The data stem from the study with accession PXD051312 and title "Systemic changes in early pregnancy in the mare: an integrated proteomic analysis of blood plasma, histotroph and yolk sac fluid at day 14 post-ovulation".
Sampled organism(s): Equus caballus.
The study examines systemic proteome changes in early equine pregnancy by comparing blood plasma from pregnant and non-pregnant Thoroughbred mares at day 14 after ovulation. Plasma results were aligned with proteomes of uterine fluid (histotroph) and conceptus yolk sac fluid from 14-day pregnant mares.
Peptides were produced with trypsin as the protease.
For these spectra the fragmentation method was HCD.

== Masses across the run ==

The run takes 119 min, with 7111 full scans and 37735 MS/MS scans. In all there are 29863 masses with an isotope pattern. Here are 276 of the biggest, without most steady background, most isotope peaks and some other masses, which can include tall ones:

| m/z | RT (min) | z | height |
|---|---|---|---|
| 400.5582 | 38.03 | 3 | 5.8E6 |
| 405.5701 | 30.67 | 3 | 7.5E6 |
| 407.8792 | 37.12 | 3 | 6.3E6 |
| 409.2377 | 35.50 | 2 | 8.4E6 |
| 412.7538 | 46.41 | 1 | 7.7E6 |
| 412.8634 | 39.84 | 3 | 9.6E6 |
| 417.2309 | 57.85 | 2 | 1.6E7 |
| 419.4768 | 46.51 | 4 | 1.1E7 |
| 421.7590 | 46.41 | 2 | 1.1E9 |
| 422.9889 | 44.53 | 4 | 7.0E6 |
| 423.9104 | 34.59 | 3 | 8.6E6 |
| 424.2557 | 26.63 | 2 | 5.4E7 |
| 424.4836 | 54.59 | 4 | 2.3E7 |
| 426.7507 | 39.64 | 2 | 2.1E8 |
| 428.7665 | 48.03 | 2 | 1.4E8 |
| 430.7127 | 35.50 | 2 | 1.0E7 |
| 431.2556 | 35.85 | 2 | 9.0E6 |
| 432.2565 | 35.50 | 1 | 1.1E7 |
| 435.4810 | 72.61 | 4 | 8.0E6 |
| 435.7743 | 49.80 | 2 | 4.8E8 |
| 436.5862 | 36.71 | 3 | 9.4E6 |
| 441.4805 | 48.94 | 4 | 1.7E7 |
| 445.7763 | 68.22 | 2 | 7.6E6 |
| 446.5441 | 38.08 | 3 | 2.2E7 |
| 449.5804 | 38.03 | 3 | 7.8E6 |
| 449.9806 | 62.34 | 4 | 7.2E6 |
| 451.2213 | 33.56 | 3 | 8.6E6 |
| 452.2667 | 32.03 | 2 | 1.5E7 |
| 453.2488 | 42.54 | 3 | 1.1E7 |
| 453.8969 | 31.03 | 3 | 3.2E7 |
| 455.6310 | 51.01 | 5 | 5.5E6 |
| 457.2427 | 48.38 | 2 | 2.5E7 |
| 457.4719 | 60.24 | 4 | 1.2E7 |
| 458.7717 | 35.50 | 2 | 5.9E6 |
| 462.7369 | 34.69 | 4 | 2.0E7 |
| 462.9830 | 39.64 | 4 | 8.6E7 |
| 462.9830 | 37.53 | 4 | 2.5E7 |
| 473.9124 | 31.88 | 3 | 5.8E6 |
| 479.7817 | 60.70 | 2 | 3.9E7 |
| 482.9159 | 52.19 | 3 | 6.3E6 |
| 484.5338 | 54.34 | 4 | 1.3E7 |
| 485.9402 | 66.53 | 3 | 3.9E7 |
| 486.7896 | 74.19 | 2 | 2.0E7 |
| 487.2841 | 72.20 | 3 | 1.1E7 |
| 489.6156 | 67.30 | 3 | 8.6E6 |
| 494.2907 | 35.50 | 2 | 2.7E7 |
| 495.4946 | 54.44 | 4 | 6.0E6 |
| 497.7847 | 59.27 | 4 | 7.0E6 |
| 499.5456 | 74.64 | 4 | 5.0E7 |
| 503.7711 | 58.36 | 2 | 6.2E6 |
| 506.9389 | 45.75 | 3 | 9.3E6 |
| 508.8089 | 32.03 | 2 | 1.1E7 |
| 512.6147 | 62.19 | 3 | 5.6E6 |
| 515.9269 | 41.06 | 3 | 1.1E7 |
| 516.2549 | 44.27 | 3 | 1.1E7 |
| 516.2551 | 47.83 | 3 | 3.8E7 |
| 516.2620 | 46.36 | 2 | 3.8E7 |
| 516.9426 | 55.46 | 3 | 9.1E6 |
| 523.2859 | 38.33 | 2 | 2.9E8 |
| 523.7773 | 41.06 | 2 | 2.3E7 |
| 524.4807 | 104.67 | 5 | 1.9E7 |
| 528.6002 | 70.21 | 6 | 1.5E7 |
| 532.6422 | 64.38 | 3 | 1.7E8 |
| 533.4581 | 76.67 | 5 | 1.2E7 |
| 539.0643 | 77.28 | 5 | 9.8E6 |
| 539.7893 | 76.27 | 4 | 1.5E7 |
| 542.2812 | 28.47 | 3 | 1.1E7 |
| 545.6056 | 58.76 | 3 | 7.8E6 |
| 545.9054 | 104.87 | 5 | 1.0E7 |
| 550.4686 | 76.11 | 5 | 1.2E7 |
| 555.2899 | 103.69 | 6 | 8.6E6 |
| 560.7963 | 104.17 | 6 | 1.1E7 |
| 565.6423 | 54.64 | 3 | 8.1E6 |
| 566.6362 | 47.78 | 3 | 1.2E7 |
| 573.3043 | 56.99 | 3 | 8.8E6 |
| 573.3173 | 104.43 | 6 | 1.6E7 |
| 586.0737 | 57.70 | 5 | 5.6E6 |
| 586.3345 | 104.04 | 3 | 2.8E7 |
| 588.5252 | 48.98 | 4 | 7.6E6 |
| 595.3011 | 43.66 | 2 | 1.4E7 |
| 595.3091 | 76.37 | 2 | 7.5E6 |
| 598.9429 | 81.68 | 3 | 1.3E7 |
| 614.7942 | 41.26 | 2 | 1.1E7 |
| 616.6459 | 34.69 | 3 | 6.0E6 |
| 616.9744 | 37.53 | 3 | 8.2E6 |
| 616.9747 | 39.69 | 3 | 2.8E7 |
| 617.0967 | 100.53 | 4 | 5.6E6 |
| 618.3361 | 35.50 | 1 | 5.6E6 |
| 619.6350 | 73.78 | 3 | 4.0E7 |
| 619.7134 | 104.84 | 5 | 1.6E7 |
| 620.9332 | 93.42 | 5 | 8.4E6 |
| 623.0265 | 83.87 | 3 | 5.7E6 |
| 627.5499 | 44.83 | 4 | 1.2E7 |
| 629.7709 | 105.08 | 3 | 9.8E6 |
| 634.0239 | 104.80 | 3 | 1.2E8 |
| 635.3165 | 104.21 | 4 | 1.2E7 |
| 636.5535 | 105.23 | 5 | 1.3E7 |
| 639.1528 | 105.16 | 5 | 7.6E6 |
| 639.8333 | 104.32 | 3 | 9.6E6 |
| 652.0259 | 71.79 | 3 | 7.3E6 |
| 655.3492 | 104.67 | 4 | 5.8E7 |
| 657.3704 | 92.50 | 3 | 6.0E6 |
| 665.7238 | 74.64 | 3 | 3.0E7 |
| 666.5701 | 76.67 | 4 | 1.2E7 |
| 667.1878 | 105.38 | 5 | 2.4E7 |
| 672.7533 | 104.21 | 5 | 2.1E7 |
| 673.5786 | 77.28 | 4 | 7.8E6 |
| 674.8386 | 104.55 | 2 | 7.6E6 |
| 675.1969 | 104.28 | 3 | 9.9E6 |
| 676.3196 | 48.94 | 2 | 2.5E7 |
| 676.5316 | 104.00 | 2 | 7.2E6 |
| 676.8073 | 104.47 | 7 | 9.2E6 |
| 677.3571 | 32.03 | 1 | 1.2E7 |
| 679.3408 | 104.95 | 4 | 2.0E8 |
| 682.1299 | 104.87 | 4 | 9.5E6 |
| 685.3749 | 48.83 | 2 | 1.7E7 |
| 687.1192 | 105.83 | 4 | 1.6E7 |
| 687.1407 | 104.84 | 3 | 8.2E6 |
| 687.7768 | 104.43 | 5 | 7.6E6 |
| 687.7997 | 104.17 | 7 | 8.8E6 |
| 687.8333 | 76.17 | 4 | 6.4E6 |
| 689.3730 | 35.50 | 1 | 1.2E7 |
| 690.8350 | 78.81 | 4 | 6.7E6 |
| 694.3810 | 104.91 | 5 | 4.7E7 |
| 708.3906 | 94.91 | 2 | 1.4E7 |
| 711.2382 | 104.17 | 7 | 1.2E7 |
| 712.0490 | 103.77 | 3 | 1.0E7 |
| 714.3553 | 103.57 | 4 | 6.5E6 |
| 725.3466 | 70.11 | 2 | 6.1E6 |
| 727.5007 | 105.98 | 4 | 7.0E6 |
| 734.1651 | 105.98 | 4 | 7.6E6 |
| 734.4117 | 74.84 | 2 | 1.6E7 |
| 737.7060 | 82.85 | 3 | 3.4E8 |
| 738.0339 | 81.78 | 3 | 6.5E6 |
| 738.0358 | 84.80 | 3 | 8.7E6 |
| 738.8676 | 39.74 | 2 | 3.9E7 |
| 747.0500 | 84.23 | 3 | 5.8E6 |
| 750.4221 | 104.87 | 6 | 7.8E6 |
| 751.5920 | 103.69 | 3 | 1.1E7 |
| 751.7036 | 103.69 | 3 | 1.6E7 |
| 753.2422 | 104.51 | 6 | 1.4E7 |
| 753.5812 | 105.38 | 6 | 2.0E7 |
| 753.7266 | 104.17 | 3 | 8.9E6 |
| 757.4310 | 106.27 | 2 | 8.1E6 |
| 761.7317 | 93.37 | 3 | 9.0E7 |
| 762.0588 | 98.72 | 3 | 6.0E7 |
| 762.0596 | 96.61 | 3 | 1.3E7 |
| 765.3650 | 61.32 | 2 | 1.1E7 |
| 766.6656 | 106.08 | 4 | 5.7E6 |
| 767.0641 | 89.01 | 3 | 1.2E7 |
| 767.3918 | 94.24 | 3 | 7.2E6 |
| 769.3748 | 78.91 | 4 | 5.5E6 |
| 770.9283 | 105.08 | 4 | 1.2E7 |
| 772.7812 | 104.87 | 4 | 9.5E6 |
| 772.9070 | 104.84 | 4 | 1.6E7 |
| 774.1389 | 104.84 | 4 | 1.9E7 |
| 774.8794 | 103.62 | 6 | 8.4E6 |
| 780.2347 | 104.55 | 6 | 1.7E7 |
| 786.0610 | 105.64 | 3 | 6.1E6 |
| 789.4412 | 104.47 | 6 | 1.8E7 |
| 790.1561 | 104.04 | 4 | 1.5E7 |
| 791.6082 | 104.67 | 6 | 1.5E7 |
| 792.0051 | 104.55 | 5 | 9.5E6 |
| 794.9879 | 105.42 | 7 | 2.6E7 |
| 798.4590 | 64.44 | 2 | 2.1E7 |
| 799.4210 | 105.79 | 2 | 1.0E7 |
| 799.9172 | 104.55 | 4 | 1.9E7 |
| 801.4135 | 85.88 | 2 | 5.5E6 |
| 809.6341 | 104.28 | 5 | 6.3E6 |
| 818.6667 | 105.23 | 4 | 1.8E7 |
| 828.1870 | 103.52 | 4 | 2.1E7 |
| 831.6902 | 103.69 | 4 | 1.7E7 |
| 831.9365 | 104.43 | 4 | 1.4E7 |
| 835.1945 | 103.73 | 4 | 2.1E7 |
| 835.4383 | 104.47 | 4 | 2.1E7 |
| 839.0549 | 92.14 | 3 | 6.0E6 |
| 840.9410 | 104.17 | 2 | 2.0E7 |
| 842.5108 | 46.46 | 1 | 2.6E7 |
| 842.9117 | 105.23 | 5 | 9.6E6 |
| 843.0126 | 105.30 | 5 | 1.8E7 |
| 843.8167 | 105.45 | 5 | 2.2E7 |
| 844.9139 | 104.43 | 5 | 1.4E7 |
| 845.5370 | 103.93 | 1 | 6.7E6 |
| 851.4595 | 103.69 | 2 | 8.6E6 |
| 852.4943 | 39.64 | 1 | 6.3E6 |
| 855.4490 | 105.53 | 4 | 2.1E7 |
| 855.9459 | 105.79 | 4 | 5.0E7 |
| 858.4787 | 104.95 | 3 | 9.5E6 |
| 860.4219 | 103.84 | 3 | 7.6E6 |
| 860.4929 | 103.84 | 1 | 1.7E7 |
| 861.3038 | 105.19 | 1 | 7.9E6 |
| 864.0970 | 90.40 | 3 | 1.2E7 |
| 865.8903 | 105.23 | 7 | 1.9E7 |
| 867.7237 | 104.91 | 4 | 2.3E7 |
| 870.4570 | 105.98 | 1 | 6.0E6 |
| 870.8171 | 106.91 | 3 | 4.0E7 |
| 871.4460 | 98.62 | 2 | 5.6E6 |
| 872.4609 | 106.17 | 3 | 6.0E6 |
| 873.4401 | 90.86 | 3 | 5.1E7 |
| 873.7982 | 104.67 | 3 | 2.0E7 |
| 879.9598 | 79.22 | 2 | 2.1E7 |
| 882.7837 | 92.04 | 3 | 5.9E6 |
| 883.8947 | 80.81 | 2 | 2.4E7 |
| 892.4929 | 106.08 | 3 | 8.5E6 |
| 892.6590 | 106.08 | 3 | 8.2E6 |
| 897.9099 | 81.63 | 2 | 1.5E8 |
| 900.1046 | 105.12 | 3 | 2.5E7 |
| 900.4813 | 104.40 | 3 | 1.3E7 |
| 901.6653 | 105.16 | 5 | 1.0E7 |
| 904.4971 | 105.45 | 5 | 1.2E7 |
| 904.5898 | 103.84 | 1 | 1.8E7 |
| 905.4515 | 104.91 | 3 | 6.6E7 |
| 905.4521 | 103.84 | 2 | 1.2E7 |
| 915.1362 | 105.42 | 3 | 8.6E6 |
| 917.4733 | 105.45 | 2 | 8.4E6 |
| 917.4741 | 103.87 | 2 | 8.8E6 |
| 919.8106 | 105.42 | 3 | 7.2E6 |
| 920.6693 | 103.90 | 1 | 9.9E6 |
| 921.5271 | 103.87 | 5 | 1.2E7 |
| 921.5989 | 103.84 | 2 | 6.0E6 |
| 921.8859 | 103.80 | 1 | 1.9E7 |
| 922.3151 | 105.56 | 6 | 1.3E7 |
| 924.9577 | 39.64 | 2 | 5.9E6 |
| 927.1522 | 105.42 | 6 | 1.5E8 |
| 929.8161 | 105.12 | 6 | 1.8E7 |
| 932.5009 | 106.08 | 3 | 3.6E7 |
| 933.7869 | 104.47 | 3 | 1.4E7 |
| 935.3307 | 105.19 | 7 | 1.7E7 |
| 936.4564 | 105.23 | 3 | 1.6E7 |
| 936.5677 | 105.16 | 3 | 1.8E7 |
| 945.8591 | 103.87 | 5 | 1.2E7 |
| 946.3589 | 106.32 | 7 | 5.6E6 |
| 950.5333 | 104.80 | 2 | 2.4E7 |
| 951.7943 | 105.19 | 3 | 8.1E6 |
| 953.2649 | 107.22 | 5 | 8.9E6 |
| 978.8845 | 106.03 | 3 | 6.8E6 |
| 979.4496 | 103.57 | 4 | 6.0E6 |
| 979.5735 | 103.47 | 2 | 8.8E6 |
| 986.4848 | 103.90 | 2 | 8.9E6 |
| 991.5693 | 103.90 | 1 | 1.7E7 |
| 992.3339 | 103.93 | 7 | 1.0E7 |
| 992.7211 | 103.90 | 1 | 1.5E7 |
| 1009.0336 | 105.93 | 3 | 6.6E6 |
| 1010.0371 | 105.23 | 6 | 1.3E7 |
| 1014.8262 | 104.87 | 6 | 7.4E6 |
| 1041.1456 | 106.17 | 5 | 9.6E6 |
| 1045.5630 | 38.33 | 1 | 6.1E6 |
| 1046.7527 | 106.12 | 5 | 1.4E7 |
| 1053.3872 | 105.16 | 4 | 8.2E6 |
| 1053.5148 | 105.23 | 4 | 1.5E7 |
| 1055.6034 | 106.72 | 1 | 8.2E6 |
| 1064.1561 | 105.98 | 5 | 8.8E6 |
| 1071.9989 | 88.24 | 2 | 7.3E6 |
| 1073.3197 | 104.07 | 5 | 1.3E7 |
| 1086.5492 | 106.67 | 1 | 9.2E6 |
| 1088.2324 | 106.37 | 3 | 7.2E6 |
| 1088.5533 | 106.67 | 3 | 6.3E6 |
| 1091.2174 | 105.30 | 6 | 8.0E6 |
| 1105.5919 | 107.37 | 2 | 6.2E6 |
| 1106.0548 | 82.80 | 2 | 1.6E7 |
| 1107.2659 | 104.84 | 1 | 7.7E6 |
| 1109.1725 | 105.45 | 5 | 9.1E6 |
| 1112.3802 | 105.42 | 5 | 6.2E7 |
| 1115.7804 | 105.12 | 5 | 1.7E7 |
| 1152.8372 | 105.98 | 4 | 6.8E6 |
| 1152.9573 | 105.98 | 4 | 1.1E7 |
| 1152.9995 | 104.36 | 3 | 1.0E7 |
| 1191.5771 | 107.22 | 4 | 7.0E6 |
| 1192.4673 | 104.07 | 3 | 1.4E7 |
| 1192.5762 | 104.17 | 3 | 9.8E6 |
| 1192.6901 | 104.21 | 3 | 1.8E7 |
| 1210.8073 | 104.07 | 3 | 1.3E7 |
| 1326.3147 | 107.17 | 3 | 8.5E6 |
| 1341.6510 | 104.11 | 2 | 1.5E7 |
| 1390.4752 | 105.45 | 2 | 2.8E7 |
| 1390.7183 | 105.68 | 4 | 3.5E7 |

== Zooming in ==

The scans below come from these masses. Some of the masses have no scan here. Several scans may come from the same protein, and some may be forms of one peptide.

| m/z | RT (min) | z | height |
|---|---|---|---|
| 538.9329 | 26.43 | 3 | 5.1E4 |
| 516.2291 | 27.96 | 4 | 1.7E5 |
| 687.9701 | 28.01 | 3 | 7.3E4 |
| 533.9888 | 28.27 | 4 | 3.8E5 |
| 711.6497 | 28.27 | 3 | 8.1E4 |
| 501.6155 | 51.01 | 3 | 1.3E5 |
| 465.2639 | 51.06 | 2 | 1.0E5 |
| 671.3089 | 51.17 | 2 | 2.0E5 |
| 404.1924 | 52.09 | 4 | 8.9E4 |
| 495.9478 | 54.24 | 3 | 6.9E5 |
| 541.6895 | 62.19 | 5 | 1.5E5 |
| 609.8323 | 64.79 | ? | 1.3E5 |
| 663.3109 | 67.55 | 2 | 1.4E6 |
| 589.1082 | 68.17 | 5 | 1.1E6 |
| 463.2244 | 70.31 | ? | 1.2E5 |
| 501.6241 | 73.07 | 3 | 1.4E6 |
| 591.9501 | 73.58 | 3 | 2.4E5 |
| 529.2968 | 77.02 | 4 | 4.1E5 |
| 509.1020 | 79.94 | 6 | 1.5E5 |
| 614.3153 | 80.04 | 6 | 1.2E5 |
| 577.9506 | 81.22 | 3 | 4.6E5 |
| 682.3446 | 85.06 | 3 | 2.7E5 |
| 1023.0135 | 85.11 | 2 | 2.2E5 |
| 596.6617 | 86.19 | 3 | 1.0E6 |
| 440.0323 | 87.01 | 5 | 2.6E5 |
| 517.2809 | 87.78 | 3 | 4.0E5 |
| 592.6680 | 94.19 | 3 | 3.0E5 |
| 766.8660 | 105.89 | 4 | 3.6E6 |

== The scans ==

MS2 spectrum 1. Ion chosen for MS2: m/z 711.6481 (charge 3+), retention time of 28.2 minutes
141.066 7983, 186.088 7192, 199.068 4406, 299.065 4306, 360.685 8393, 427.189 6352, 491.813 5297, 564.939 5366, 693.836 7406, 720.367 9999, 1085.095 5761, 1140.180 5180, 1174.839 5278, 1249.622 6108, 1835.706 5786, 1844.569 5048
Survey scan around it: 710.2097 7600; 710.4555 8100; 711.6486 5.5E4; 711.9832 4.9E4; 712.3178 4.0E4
Ions assigned: 720.367 is y6 | 360.685 is y6++ | 1249.622 is y11 | 693.836 is y12++ | 186.088 is b2
Possible peptides:
1) ANDETSEHSDVIDSRENSK | 60%

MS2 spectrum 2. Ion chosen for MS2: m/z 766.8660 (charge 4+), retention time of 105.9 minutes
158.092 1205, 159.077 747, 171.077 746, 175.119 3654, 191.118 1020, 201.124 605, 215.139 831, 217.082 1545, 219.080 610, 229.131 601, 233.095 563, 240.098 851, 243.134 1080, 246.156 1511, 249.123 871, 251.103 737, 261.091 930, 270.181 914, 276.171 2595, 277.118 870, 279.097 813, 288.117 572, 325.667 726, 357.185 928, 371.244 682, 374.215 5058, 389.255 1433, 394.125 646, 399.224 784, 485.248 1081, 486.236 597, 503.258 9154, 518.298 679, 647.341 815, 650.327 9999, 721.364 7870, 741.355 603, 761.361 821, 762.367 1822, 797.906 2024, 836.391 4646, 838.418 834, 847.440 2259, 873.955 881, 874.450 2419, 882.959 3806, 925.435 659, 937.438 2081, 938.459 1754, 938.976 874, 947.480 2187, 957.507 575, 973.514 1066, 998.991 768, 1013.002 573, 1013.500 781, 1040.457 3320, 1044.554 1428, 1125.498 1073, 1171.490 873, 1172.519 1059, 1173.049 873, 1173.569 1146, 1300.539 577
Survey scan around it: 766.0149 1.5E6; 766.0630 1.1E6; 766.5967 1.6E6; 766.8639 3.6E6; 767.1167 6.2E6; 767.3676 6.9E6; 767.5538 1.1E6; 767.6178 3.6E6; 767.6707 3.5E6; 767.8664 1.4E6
Ions assigned: 175.119 is y1 | 246.156 is y2 | 374.215 is y3 | 503.258 is y4 | 650.327 is y5 | 325.667 is y5++ | 721.364 is y6 | 836.391 is y7 | 937.438 is y8 | 1125.498 is y10 | 741.355 is y13++ | 797.906 is y14++ | 847.440 is y15++ | 882.959 is y16++ | 947.480 is y17++ | 1013.002 is y18++ | 276.171 is b2 | 389.255 is b3 | 518.298 is b4 | 647.341 is b5 | 762.367 is b6 | 925.435 is b7 | 1040.457 is b8 | 1171.490 is b9 | 1300.539 is b10 | 998.991 is b17++ | 158.092 is y1-NH3 | 229.131 is y2-NH3 | 357.185 is y3-NH3 | 485.248 is y4-H2O | 486.236 is y4-NH3 | 873.955 is y16-H2O++ | 874.450 is y16-NH3++ | 371.244 is b3-H2O | 201.124 is SL internal | 215.139 is LE-CO internal | 217.082 is TD internal | 233.095 is MT internal | 243.134 is LE internal | 249.123 is FE-CO internal | 251.103 is DY-CO internal | 261.091 is ME internal | 277.118 is FE internal | 279.097 is DY internal | 288.117 is TDA internal | 394.125 is DYD internal | 1013.500 is y18++ isotope
Possible peptides:
1) FKLEEDYDMEAVLRSLGMTDAFEQAR | 99%

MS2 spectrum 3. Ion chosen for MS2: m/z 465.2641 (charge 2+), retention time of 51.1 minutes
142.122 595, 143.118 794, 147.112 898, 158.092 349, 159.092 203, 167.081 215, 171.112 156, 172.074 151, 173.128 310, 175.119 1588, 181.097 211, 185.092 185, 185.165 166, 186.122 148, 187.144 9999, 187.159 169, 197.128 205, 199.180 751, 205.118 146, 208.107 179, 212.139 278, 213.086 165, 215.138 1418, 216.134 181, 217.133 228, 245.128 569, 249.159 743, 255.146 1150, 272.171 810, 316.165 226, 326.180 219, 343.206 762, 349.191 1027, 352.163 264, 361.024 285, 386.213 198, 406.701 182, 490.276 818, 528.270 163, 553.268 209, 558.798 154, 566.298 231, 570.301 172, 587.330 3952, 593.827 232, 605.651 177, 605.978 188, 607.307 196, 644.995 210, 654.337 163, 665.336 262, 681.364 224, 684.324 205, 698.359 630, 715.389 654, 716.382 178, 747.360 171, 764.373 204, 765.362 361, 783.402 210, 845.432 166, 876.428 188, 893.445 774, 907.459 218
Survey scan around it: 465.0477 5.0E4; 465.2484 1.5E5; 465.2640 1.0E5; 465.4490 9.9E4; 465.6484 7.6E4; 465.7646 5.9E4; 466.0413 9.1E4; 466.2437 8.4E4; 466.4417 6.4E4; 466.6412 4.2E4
Ions assigned: 175.119 is y1 | 272.171 is y2 | 343.206 is y3 | 490.276 is y4 | 715.389 is y6 | 215.138 is b2 | 158.092 is y1-NH3 | 255.146 is y2-NH3 | 326.180 is y3-NH3 | 698.359 is y6-NH3 | 197.128 is b2-H2O | 570.301 is b5-NH3 | 187.144 is a2 | 217.133 is PF-CO internal | 245.128 is PF internal | 316.165 is PFA internal
Possible peptides:
1) TLQPFAPR | 99%

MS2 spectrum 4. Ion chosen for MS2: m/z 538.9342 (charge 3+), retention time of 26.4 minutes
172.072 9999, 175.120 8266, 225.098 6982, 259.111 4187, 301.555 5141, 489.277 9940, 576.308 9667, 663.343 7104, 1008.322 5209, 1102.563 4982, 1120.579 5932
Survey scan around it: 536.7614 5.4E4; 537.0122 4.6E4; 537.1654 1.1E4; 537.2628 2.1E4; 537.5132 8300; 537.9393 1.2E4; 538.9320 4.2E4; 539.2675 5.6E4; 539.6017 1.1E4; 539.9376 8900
Ions assigned: 175.120 is y1 | 489.277 is y5 | 576.308 is y6 | 663.343 is y7 | 1120.579 is y11 | 172.072 is b2 | 1102.563 is y11-H2O | 225.098 is SH internal
Possible peptides:
1) NGVSHKVDDSSGSIGR | 90%

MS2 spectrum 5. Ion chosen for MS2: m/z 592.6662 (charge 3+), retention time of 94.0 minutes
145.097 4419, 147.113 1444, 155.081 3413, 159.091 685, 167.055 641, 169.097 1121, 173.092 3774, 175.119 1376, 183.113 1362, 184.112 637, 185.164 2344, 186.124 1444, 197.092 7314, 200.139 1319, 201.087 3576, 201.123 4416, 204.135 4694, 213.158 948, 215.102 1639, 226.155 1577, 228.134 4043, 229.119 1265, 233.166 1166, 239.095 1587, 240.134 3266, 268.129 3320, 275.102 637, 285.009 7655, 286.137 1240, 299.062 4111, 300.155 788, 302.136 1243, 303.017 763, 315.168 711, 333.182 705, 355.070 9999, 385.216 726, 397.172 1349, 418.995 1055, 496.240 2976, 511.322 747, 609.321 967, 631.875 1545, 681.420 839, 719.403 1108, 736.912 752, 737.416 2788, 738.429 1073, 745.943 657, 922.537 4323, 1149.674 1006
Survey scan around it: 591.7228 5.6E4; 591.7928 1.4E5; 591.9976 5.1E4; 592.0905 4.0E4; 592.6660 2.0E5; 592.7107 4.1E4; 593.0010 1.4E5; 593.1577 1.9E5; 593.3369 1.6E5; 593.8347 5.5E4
Ions assigned: 147.113 is y1 | 204.135 is y2 | 333.182 is y3 | 496.240 is y4 | 609.321 is y5 | 737.416 is y6 | 922.537 is y8 | 1149.674 is y10 | 631.875 is y11++ | 681.420 is y12++ | 745.943 is y13++ | 215.102 is b2 | 286.137 is b3 | 186.124 is y2-H2O | 315.168 is y3-H2O | 719.403 is y6-H2O | 197.092 is b2-H2O | 268.129 is b3-H2O | 397.172 is b4-H2O | 300.155 is AEV internal | 302.136 is TAE internal
Possible peptides:
1) (ac)-ATAEVLNIGKKLYEGK | 99%

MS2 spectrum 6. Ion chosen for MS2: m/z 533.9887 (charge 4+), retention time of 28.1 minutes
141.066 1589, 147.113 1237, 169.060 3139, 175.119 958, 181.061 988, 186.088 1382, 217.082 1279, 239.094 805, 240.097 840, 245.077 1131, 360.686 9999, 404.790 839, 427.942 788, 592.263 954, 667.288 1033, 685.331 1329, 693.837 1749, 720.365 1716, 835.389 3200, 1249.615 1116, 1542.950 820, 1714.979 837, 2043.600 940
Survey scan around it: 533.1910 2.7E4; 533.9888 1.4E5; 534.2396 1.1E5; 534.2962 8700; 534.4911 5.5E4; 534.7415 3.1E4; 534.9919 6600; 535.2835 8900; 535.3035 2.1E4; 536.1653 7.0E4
Ions assigned: 147.113 is y1 | 720.365 is y6 | 360.686 is y6++ | 835.389 is y7 | 1249.615 is y11 | 693.837 is y12++ | 186.088 is b2 | 169.060 is b2-NH3 | 217.082 is SE internal | 245.077 is DE internal
Possible peptides:
1) ANDETSEHSDVIDSRENSK | 90%

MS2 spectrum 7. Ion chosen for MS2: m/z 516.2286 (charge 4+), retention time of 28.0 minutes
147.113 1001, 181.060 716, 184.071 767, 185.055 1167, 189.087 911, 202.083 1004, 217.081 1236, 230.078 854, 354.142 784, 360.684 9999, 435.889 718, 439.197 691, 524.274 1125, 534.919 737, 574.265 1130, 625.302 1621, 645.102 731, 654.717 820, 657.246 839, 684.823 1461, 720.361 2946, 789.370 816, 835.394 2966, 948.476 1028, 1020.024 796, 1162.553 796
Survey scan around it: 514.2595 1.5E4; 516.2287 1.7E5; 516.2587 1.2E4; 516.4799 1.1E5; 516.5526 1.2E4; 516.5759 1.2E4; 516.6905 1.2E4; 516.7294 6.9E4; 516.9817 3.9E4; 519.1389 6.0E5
Against scan 6, the neutral mass is about 71.04 Da lighter. Recurring here: that scan's y1, y6, y6++ and y7.
Ions assigned: 147.113 is y1 | 720.361 is y6 | 360.684 is y6++ | 835.394 is y7 | 948.476 is y8 | 524.274 is y9++ | 1162.553 is y10 | 625.302 is y11++ | 534.919 is y14+++ | 230.078 is b2 | 684.823 is y12-H2O++ | 202.083 is a2 | 189.087 is TS internal | 217.081 is SE internal | 354.142 is SEH internal
Possible peptides:
1) NDETSEHSDVIDSRENSK | 99%

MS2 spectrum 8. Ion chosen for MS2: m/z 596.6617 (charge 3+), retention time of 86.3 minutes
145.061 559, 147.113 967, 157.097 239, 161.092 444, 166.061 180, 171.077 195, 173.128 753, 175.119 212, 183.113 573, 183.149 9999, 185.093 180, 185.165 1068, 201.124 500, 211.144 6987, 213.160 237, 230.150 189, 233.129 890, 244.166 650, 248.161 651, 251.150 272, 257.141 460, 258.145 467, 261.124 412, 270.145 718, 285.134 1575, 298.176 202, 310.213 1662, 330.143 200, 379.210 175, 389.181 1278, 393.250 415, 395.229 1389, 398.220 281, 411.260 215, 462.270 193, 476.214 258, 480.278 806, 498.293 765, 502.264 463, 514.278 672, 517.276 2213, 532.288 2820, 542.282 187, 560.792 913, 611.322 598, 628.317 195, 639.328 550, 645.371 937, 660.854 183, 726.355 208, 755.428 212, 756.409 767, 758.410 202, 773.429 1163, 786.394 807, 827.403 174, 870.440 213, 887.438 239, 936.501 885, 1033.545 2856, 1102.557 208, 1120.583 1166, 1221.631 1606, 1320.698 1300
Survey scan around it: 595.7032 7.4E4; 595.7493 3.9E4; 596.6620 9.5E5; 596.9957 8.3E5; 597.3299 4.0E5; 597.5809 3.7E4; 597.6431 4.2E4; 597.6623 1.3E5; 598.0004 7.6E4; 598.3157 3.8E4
Ions assigned: 147.113 is y1 | 248.161 is y2 | 395.229 is y3 | 532.288 is y4 | 645.371 is y5 | 773.429 is y6 | 936.501 is y7 | 1033.545 is y8 | 517.276 is y8++ | 1120.583 is y9 | 560.792 is y9++ | 1221.631 is y10 | 611.322 is y10++ | 1320.698 is y11 | 660.854 is y11++ | 145.061 is b2 | 258.145 is b3 | 755.428 is b8 | 514.278 is y4-H2O | 756.409 is y6-NH3 | 1102.557 is y9-H2O | 230.150 is a3 | 310.213 is PIV internal | 379.210 is QIH internal | 389.181 is PYQ internal | 398.220 is IHF internal | 411.260 is PIVT internal | 476.214 is SPYQ internal | 498.293 is PIVTS internal | 502.264 is PYQI internal | 639.328 is PYQIH internal | 786.394 is PYQIHF internal
Possible peptides:
1) SGIPIVTSPYQIHFTK | 99%

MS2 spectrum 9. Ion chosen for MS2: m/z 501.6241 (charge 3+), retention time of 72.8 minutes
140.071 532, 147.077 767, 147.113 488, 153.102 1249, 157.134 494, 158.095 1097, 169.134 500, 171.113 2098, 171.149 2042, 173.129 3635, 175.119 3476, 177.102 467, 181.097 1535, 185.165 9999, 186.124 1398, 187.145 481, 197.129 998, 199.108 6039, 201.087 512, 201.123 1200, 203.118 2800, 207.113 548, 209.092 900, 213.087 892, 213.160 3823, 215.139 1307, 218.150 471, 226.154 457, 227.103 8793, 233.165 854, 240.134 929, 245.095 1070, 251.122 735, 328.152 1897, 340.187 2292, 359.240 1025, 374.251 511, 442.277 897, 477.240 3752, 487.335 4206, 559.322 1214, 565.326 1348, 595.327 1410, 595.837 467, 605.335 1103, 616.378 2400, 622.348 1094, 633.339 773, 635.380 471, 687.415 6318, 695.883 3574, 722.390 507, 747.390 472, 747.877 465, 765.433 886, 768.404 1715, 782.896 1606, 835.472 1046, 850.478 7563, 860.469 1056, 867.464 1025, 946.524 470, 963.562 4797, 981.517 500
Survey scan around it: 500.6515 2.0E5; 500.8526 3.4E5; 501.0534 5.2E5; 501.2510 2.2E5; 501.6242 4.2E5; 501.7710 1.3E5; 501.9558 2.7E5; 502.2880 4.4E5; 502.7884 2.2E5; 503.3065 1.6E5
Ions assigned: 147.113 is y1 | 218.150 is y2 | 374.251 is y3 | 487.335 is y4 | 616.378 is y5 | 687.415 is y6 | 850.478 is y7 | 963.562 is y8 | 595.327 is y10++ | 213.160 is b2 | 201.123 is y2-NH3 | 635.380 is b6-H2O | 185.165 is a2 | 328.152 is TPE internal | 340.187 is PEL internal
Possible peptides:
1) VLTPELYAELRAK | 99%

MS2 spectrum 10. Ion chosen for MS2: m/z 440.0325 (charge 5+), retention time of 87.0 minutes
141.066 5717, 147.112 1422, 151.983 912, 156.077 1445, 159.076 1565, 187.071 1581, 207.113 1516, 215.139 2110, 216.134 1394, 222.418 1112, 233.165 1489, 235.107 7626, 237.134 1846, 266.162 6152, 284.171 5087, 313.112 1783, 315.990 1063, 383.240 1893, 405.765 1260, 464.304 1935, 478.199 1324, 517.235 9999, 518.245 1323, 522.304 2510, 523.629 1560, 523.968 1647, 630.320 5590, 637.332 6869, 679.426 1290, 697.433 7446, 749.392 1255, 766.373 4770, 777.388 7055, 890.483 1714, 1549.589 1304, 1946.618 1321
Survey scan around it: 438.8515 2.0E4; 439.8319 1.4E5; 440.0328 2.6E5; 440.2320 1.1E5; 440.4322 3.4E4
Ions assigned: 147.112 is y1 | 284.171 is y2 | 383.240 is y3 | 697.433 is y6 | 405.765 is y7++ | 187.071 is b2 | 478.199 is b5 | 266.162 is y2-H2O | 679.426 is y6-H2O | 159.076 is a2
Possible peptides:
1) ADFSGMSSRADLFLSKVVHK with an M+1 precursor | 90%

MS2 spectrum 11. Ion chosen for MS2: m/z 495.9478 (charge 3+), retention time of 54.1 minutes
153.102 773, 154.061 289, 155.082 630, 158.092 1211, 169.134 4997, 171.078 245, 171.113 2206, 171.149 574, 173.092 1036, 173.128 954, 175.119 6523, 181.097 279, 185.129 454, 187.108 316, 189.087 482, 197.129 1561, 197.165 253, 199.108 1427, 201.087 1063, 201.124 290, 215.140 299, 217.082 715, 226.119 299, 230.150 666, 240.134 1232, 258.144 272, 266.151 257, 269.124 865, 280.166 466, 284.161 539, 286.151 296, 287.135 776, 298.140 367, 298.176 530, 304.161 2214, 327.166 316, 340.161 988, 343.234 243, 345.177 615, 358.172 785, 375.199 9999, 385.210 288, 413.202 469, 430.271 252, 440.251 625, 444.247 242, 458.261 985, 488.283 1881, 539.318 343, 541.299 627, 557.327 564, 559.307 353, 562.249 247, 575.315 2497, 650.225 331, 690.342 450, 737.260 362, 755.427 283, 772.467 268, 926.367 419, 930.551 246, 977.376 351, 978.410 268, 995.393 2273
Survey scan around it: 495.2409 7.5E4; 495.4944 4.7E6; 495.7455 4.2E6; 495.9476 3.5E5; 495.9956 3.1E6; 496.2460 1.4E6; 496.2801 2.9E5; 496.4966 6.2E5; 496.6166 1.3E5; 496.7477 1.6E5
Ions assigned: nothing assigned
Possible peptides: none found

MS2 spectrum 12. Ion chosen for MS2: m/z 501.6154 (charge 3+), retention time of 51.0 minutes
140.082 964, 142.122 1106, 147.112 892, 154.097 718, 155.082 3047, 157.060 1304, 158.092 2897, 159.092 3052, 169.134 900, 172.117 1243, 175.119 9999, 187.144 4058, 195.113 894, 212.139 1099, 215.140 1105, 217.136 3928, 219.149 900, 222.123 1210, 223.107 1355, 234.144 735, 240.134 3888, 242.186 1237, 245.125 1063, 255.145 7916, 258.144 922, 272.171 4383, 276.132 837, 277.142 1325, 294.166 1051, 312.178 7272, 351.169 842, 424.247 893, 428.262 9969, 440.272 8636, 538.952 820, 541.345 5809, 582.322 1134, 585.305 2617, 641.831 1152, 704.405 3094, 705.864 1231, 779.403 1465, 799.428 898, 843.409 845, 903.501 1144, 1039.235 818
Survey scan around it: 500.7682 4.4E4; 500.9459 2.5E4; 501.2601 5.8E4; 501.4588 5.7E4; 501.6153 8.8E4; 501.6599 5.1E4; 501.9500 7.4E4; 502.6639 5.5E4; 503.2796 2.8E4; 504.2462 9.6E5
Ions assigned: 175.119 is y1 | 272.171 is y2 | 428.262 is y4 | 541.345 is y5 | 704.405 is y6 | 903.501 is y8 | 215.140 is b2 | 799.428 is b7 | 158.092 is y1-NH3 | 255.145 is y2-NH3 | 582.322 is b5-H2O | 187.144 is a2 | 240.134 is EK-H2O internal | 258.144 is EK internal
Possible peptides:
1) LTEKQAQYLGVPR | 99%

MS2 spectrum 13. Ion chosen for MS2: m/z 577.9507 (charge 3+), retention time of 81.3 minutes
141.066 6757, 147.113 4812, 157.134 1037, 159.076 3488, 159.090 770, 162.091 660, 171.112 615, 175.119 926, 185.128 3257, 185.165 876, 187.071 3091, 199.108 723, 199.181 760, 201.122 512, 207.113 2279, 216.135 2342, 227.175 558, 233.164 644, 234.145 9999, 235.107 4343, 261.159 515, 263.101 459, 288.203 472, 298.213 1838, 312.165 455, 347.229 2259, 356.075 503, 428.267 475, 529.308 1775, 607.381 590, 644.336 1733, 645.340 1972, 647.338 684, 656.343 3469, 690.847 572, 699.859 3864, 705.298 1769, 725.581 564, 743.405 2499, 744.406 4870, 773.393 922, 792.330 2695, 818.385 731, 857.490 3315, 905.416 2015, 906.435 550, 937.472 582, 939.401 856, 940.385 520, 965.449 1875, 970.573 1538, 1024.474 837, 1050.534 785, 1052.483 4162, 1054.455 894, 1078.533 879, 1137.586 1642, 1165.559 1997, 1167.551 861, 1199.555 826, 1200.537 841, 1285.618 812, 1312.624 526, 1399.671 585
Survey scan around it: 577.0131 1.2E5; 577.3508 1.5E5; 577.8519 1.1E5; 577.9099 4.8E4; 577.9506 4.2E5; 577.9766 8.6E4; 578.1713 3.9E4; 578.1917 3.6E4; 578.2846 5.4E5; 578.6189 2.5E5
Ions assigned: 147.113 is y1 | 234.145 is y2 | 347.229 is y3 | 607.381 is y5 | 656.343 is y12++ | 699.859 is y13++ | 773.393 is y14++ | 187.071 is b2 | 939.401 is b9 | 216.135 is y2-H2O | 647.338 is y12-H2O++ | 690.847 is y13-H2O++ | 159.076 is a2
Possible peptides:
1) ADFSGMSSRADLFLSK | 99%
Looks chimeric with: LALLVDTVGPR, 2+, precursor 577.35. Ions: 175.119 is y1 | 185.128 is b2 | 298.213 is b3 | 529.308 is y5 | 644.336 is y6 | 743.405 is y7

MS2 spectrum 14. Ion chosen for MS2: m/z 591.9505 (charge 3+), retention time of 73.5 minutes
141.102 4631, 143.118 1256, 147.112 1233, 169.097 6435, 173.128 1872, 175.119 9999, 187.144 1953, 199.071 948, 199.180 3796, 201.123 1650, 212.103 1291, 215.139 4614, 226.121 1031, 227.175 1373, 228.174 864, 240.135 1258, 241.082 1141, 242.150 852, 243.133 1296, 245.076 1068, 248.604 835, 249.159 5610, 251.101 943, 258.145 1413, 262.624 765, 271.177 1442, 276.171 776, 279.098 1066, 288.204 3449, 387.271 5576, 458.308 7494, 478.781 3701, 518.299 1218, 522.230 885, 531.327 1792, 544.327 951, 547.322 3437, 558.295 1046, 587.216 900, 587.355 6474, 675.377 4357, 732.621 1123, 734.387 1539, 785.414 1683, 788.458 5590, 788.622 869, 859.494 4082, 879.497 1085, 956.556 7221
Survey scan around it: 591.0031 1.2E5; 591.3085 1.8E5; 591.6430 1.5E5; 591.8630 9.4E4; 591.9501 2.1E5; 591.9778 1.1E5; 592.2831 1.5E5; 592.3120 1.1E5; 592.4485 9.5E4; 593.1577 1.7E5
Relative to scan 2, this peptide measures about 1290.61 Da lighter. Shared peaks include scan 2's b2, b4 and y1.
Ions assigned: 175.119 is y1 | 288.204 is y2 | 387.271 is y3 | 458.308 is y4 | 587.355 is y5 | 734.387 is y6 | 276.171 is b2 | 518.299 is b4 | 271.177 is y2-NH3 | 785.414 is y7-CH4SO
Possible peptides:
1) FKLEEDYDM(ox)EAVLR | 99%

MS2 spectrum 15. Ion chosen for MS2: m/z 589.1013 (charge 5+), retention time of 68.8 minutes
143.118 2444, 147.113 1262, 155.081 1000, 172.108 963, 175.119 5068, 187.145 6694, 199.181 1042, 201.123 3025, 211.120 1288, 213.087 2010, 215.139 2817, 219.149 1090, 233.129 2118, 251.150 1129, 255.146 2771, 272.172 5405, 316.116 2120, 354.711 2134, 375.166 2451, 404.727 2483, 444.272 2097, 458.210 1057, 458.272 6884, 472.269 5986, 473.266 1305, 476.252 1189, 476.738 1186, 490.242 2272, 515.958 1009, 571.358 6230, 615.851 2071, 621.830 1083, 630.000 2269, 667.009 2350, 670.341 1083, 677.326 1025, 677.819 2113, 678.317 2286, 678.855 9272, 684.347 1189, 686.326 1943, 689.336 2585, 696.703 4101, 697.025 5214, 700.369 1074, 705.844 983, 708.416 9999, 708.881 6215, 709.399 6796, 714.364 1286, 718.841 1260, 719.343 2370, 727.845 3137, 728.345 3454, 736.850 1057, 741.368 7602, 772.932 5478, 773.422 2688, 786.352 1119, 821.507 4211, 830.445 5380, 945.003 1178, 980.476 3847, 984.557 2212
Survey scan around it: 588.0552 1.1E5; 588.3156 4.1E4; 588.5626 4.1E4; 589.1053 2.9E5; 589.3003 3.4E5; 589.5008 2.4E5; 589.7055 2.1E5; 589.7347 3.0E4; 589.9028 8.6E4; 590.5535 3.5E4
Ions assigned: 175.119 is y1 | 272.172 is y2 | 458.272 is y4 | 571.358 is y5 | 708.416 is y6 | 354.711 is y6++ | 984.557 is y8 | 621.830 is y11++ | 678.855 is y13++ | 686.326 is b12++ | 736.850 is b13++ | 255.146 is y2-NH3 | 670.341 is y13-NH3++ | 490.242 is b9-H2O++ | 677.326 is b12-H2O++ | 677.819 is b12-NH3++ | 727.845 is b13-H2O++ | 172.108 is a2 | 187.145 is TL-CO internal | 201.123 is LS internal | 215.139 is TL internal | 251.150 is LH internal | 375.166 is PYN internal | 678.317 is b12-NH3++ isotope | 728.345 is b13-H2O++ isotope
Possible peptides:
1) QATKTMQAHPYNTLGGSGNYLHLSVPR | 90%

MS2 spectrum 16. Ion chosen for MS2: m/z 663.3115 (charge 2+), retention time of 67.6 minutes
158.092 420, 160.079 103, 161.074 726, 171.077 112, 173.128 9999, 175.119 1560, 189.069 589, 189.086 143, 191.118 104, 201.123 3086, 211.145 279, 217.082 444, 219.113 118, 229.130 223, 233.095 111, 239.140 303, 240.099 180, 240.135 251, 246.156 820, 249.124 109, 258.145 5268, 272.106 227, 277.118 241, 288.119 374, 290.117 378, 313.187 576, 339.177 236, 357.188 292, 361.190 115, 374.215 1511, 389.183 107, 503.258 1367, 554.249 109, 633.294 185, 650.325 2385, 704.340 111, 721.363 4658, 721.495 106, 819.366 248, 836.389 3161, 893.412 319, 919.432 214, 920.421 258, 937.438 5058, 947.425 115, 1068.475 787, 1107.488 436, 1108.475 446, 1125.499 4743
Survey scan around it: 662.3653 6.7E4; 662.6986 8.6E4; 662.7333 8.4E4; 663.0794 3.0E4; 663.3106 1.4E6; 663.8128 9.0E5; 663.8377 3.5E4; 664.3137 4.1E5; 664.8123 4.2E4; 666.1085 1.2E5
Against scan 2, this peptide measures about 1738.83 Da lighter. The peaks in common include scan 2's y2, y3, y4, y5, y6, y7, y8 and y10.
Ions assigned: 175.119 is y1 | 246.156 is y2 | 374.215 is y3 | 503.258 is y4 | 650.325 is y5 | 721.363 is y6 | 836.389 is y7 | 937.438 is y8 | 1068.475 is y9 | 1125.499 is y10 | 201.123 is b2 | 258.145 is b3 | 389.183 is b4 | 158.092 is y1-NH3 | 229.130 is y2-NH3 | 357.188 is y3-NH3 | 633.294 is y5-NH3 | 704.340 is y6-NH3 | 819.366 is y7-NH3 | 919.432 is y8-H2O | 1107.488 is y10-H2O | 1108.475 is y10-NH3 | 554.249 is y10-H2O++ | 240.135 is b3-H2O | 173.128 is a2 | 361.190 is a4 | 161.074 is GM-CO internal | 189.069 is GM internal | 189.086 is TD-CO internal | 191.118 is AF-CO internal | 217.082 is TD internal | 219.113 is AF internal | 233.095 is MT internal | 249.124 is FE-CO internal | 272.106 is GMT-H2O internal | 277.118 is FE internal | 288.119 is TDA internal | 290.117 is GMT internal
Possible peptides:
1) SLGMTDAFEQAR | 99%

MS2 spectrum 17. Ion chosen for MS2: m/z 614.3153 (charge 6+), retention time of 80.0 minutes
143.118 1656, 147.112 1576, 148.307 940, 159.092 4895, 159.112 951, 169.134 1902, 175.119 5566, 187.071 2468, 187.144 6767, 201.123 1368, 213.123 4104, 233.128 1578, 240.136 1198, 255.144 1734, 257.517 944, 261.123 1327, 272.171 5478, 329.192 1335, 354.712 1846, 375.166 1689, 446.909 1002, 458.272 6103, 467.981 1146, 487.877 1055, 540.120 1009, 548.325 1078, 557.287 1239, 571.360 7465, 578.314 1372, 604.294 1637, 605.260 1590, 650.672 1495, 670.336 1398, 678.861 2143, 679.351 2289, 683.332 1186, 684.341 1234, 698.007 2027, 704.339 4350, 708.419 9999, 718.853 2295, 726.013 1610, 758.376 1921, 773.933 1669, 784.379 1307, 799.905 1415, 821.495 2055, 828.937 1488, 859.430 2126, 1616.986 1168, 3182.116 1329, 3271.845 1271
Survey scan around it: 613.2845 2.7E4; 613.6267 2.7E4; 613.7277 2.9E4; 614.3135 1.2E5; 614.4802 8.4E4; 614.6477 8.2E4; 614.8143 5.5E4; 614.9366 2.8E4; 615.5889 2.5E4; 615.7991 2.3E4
Ions assigned: 175.119 is y1 | 272.171 is y2 | 458.272 is y4 | 571.360 is y5 | 708.419 is y6 | 354.712 is y6++ | 821.495 is y7 | 578.314 is y10++ | 678.861 is y13++ | 187.071 is b2 | 799.905 is b15++ | 255.144 is y2-NH3 | 670.336 is y13-NH3++ | 859.430 is b16-H2O++ | 201.123 is LS internal | 233.128 is PY-CO internal | 261.123 is PY internal | 375.166 is PYN internal
Possible peptides:
1) EGIPDARQATKTMQAHPYNTLGGSGNYLHLSVPR with an M+1 precursor | 85%

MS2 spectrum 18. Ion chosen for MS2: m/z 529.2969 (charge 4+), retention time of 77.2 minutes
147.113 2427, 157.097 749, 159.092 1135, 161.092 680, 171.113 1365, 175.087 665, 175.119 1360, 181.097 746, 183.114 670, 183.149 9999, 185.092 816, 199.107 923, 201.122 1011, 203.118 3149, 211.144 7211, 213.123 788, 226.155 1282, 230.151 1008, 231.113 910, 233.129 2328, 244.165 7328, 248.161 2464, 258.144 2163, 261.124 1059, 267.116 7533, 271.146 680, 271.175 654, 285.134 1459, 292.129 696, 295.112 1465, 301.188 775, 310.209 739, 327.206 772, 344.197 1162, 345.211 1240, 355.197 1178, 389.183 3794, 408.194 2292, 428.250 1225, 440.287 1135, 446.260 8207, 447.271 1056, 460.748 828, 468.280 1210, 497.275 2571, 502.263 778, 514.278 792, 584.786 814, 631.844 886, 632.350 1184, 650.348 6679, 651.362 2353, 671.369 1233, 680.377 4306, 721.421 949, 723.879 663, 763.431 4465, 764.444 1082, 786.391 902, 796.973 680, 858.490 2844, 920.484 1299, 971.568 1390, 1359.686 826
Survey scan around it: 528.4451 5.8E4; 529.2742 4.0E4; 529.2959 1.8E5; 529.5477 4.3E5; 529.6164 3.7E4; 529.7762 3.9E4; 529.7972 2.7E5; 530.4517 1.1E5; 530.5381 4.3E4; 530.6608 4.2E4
Against scan 8, this peptide measures about 326.20 Da heavier. Shared peaks include scan 8's b3 and y1. Shifted by that mass, divided by the ion's charge: scan 8's y3 to 721.421 (y6 here), y4 to 858.490 (y7 here), y5 to 971.568 (y8 here), y8++ to 680.377 (y11++ here), y9++ to 723.879 (y12++ here).
Ions assigned: 147.113 is y1 | 244.165 is y2 | 345.211 is y3 | 721.421 is y6 | 858.490 is y7 | 971.568 is y8 | 631.844 is y10++ | 680.377 is y11++ | 723.879 is y12++ | 258.144 is b3 | 355.197 is b4 | 468.280 is b5 | 226.155 is y2-H2O | 327.206 is y3-H2O | 671.369 is y11-H2O++ | 230.151 is a3 | 440.287 is a5 | 310.209 is PIV internal | 389.183 is PYQ internal | 428.250 is TKTP internal | 502.263 is PYQI internal | 514.278 is HFTK internal | 786.391 is PYQIHF internal | 632.350 is y10++ isotope
Possible peptides:
1) SGIPIVTSPYQIHFTKTPK | 95%

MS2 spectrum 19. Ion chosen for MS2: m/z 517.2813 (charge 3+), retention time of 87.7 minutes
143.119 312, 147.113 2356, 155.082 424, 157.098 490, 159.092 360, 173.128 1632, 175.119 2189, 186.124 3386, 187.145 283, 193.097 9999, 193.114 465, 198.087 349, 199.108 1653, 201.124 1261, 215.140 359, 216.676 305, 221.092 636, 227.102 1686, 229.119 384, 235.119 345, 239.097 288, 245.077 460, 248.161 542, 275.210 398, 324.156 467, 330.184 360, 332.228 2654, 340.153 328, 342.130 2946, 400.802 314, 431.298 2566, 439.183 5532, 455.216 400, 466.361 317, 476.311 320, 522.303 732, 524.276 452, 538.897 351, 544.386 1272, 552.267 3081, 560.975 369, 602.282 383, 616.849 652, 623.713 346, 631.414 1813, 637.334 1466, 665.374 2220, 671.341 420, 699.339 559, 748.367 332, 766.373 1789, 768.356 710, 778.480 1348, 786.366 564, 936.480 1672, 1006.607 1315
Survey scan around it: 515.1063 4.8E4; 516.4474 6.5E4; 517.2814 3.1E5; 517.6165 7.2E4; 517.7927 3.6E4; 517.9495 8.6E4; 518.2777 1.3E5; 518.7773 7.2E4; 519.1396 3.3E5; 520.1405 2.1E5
Ions assigned: 147.113 is y1 | 275.210 is y2 | 332.228 is y3 | 431.298 is y4 | 544.386 is y5 | 631.414 is y6 | 778.480 is y7 | 1006.607 is y9 | 616.849 is y11++ | 665.374 is y12++ | 221.092 is b2 | 193.097 is a2 | 324.156 is PPE internal | 342.130 is PED internal | 439.183 is PPED internal | 455.216 is PEDI internal | 552.267 is PPEDI internal | 602.282 is PEDIF internal | 699.339 is PPEDIF internal
Possible peptides:
1) GYPPEDIFSLVGKK | 99%

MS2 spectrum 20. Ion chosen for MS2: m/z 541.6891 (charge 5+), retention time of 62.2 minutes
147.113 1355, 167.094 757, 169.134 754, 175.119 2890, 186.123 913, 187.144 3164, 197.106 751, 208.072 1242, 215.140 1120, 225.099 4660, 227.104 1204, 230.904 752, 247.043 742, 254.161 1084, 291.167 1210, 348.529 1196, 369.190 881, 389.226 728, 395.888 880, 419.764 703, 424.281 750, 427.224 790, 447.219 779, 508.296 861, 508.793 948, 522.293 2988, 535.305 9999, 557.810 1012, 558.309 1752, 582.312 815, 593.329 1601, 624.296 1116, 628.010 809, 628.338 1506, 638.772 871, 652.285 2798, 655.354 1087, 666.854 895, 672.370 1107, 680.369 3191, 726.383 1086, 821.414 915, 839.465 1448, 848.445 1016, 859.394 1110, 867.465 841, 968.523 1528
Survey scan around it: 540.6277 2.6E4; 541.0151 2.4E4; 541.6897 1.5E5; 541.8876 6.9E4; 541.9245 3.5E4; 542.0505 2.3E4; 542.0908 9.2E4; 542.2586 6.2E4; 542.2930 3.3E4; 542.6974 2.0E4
Ions assigned: 147.113 is y1 | 291.167 is y3 | 535.305 is y10++ | 225.099 is b2 | 522.293 is b9++ | 348.529 is b9+++ | 557.810 is b10++ | 593.329 is b11++ | 395.888 is b11+++ | 186.123 is y2-H2O | 197.106 is a2 | 369.190 is DPR internal | 680.369 is PRPTVE internal
Possible peptides:
1) SHIEIIRGHAAFTSDPRPTVEVSGK | 90%

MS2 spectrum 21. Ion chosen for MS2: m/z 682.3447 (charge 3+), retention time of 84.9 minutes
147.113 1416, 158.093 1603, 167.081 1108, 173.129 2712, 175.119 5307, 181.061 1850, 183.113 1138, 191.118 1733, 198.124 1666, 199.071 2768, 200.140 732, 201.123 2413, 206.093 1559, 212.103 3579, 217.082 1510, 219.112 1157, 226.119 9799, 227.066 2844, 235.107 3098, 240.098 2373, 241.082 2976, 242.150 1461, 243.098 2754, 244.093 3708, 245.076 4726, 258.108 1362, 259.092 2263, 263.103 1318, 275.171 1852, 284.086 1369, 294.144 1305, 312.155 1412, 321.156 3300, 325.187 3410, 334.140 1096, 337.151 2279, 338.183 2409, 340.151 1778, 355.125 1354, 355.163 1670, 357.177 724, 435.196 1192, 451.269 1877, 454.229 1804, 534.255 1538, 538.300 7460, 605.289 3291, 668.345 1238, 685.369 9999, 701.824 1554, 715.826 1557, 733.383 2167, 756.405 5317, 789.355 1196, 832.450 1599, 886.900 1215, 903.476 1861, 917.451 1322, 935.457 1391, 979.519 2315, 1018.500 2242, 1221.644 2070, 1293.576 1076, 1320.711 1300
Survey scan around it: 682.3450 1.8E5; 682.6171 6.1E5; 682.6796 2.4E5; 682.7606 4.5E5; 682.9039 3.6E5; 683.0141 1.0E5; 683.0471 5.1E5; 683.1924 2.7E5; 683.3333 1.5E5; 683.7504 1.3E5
Ions assigned: 147.113 is y1 | 275.171 is y3 | 534.255 is y6 | 605.289 is y7 | 733.383 is y8 | 832.450 is y9 | 979.519 is y10 | 1221.644 is y12 | 1320.711 is y13 | 243.098 is b2 | 200.140 is y2-H2O | 201.123 is y2-NH3 | 294.144 is y7-H2O++ | 538.300 is y11-NH3++ | 244.093 is DGA internal | 325.187 is PQV internal | 337.151 is EQP-H2O internal | 355.163 is EQP internal | 357.177 is QVE internal | 454.229 is PQVE internal
Possible peptides:
1) (ac)-AEEQPQVELFVKAGSDGAK | 99%

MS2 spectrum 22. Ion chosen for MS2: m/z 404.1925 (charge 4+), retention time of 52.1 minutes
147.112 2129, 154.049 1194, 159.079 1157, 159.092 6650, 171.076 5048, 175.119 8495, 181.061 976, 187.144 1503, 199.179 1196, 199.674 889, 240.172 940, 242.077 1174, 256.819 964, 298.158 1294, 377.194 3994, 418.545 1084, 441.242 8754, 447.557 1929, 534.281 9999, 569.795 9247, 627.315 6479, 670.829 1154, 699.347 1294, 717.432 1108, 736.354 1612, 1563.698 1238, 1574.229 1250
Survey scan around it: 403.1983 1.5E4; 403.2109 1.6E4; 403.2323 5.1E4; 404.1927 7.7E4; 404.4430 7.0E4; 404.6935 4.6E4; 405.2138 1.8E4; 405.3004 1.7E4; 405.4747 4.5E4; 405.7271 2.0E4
Ions assigned: 175.119 is y1 | 377.194 is y5++ | 441.242 is y6++ | 534.281 is y7++ | 569.795 is y8++ | 627.315 is y9++ | 418.545 is y9+++ | 670.829 is y10++ | 447.557 is y10+++ | 699.347 is y11++ | 736.354 is y5-NH3 | 159.092 is imm. W
Possible peptides:
1) ESGSDAWKQYMRR | 99%

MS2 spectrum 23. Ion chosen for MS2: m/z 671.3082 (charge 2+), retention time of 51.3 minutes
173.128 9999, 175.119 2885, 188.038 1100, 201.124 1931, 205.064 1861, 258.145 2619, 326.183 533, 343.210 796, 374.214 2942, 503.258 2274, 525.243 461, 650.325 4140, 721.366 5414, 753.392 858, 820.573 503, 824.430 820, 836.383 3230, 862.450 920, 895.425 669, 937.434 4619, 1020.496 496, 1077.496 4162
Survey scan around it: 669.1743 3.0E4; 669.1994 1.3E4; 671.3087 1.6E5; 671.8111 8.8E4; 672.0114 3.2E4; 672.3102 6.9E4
Relative to scan 16, the neutral mass is about 15.99 Da heavier. Shared peaks include scan 16's b3, y1, y3, y4, y5, y6, y7 and y8.
Ions assigned: 175.119 is y1 | 374.214 is y3 | 503.258 is y4 | 650.325 is y5 | 721.366 is y6 | 836.383 is y7 | 937.434 is y8 | 201.124 is b2 | 258.145 is b3 | 1077.496 is y10-CH4SO | 173.128 is a2 | 205.064 is GM(ox) internal
Possible peptides:
1) SLGM(ox)TDAFEQAR | 99%

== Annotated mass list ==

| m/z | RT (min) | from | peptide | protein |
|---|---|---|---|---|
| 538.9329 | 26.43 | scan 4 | NGVSHKVDDSSGSIGR | GARS1 |
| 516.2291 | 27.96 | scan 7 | NDETSEHSDVIDSRENSK | SPP1 |
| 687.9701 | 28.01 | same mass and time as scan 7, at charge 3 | NDETSEHSDVIDSRENSK | SPP1 |
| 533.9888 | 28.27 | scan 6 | ANDETSEHSDVIDSRENSK | SPP1 |
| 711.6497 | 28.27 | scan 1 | ANDETSEHSDVIDSRENSK (uncertain) | SPP1, if the peptide is right |
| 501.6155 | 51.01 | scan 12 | LTEKQAQYLGVPR | adenosylhomocysteinase (A0A3Q2HUY8) |
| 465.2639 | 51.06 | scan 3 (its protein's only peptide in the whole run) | TLQPFAPR | MVP (rests on one peptide) |
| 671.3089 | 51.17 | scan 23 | SLGM(ox)TDAFEQAR | SERPINB6 |
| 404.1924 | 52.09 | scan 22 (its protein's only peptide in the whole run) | ESGSDAWKQYMRR | ALDH7A1 (rests on one peptide) |
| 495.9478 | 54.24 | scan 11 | unassigned | - |
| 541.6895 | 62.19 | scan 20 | SHIEIIRGHAAFTSDPRPTVEVSGK | GSR |
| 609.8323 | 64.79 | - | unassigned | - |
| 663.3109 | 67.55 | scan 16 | SLGMTDAFEQAR | SERPINB6 |
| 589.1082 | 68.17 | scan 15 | QATKTMQAHPYNTLGGSGNYLHLSVPR | Complement C3 (A0A9L0RG95) |
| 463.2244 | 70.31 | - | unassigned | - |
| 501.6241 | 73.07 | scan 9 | VLTPELYAELRAK | CKB |
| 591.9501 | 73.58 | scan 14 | FKLEEDYDM(ox)EAVLR | SERPINB6 |
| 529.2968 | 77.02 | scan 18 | SGIPIVTSPYQIHFTKTPK | Complement C3 (A0A9L0RG95) |
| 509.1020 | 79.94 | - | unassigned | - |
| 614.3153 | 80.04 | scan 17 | EGIPDARQATKTMQAHPYNTLGGSGNYLHLSVPR with an M+1 precursor | Complement C3 (A0A9L0RG95) |
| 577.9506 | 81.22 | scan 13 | ADFSGMSSRADLFLSK | SERPINB6 |
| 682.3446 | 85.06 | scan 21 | (ac)-AEEQPQVELFVKAGSDGAK | CLIC1 |
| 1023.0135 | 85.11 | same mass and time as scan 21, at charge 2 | (ac)-AEEQPQVELFVKAGSDGAK | CLIC1 |
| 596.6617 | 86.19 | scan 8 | SGIPIVTSPYQIHFTK | Complement C3 (A0A9L0RG95) |
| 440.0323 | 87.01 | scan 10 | ADFSGMSSRADLFLSKVVHK with an M+1 precursor | SERPINB6 |
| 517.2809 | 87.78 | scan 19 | GYPPEDIFSLVGKK | NANS |
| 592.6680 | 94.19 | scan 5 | (ac)-ATAEVLNIGKKLYEGK | PAICS |
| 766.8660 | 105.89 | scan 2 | FKLEEDYDMEAVLRSLGMTDAFEQAR | SERPINB6 |

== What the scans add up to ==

- Scans 2, 10, 13, 14, 16 and 23: 5 peptides of Serpin B6 (SERPINB6, A0A9L0SEM8). These scans cover residues 383-428 of its 486 residues.
- Scans 6 and 7: 2 peptides of Secreted phosphoprotein 1 (SPP1, F7AYC1). These scans cover residues 249-267 of its 313 residues. Scan 1 may belong here too.
- Scans 8, 15, 17 and 18: 4 peptides of Complement C3 (C3, A0A9L0RG95). These scans cover residues 417-435 and 501-534 of its 1736 residues.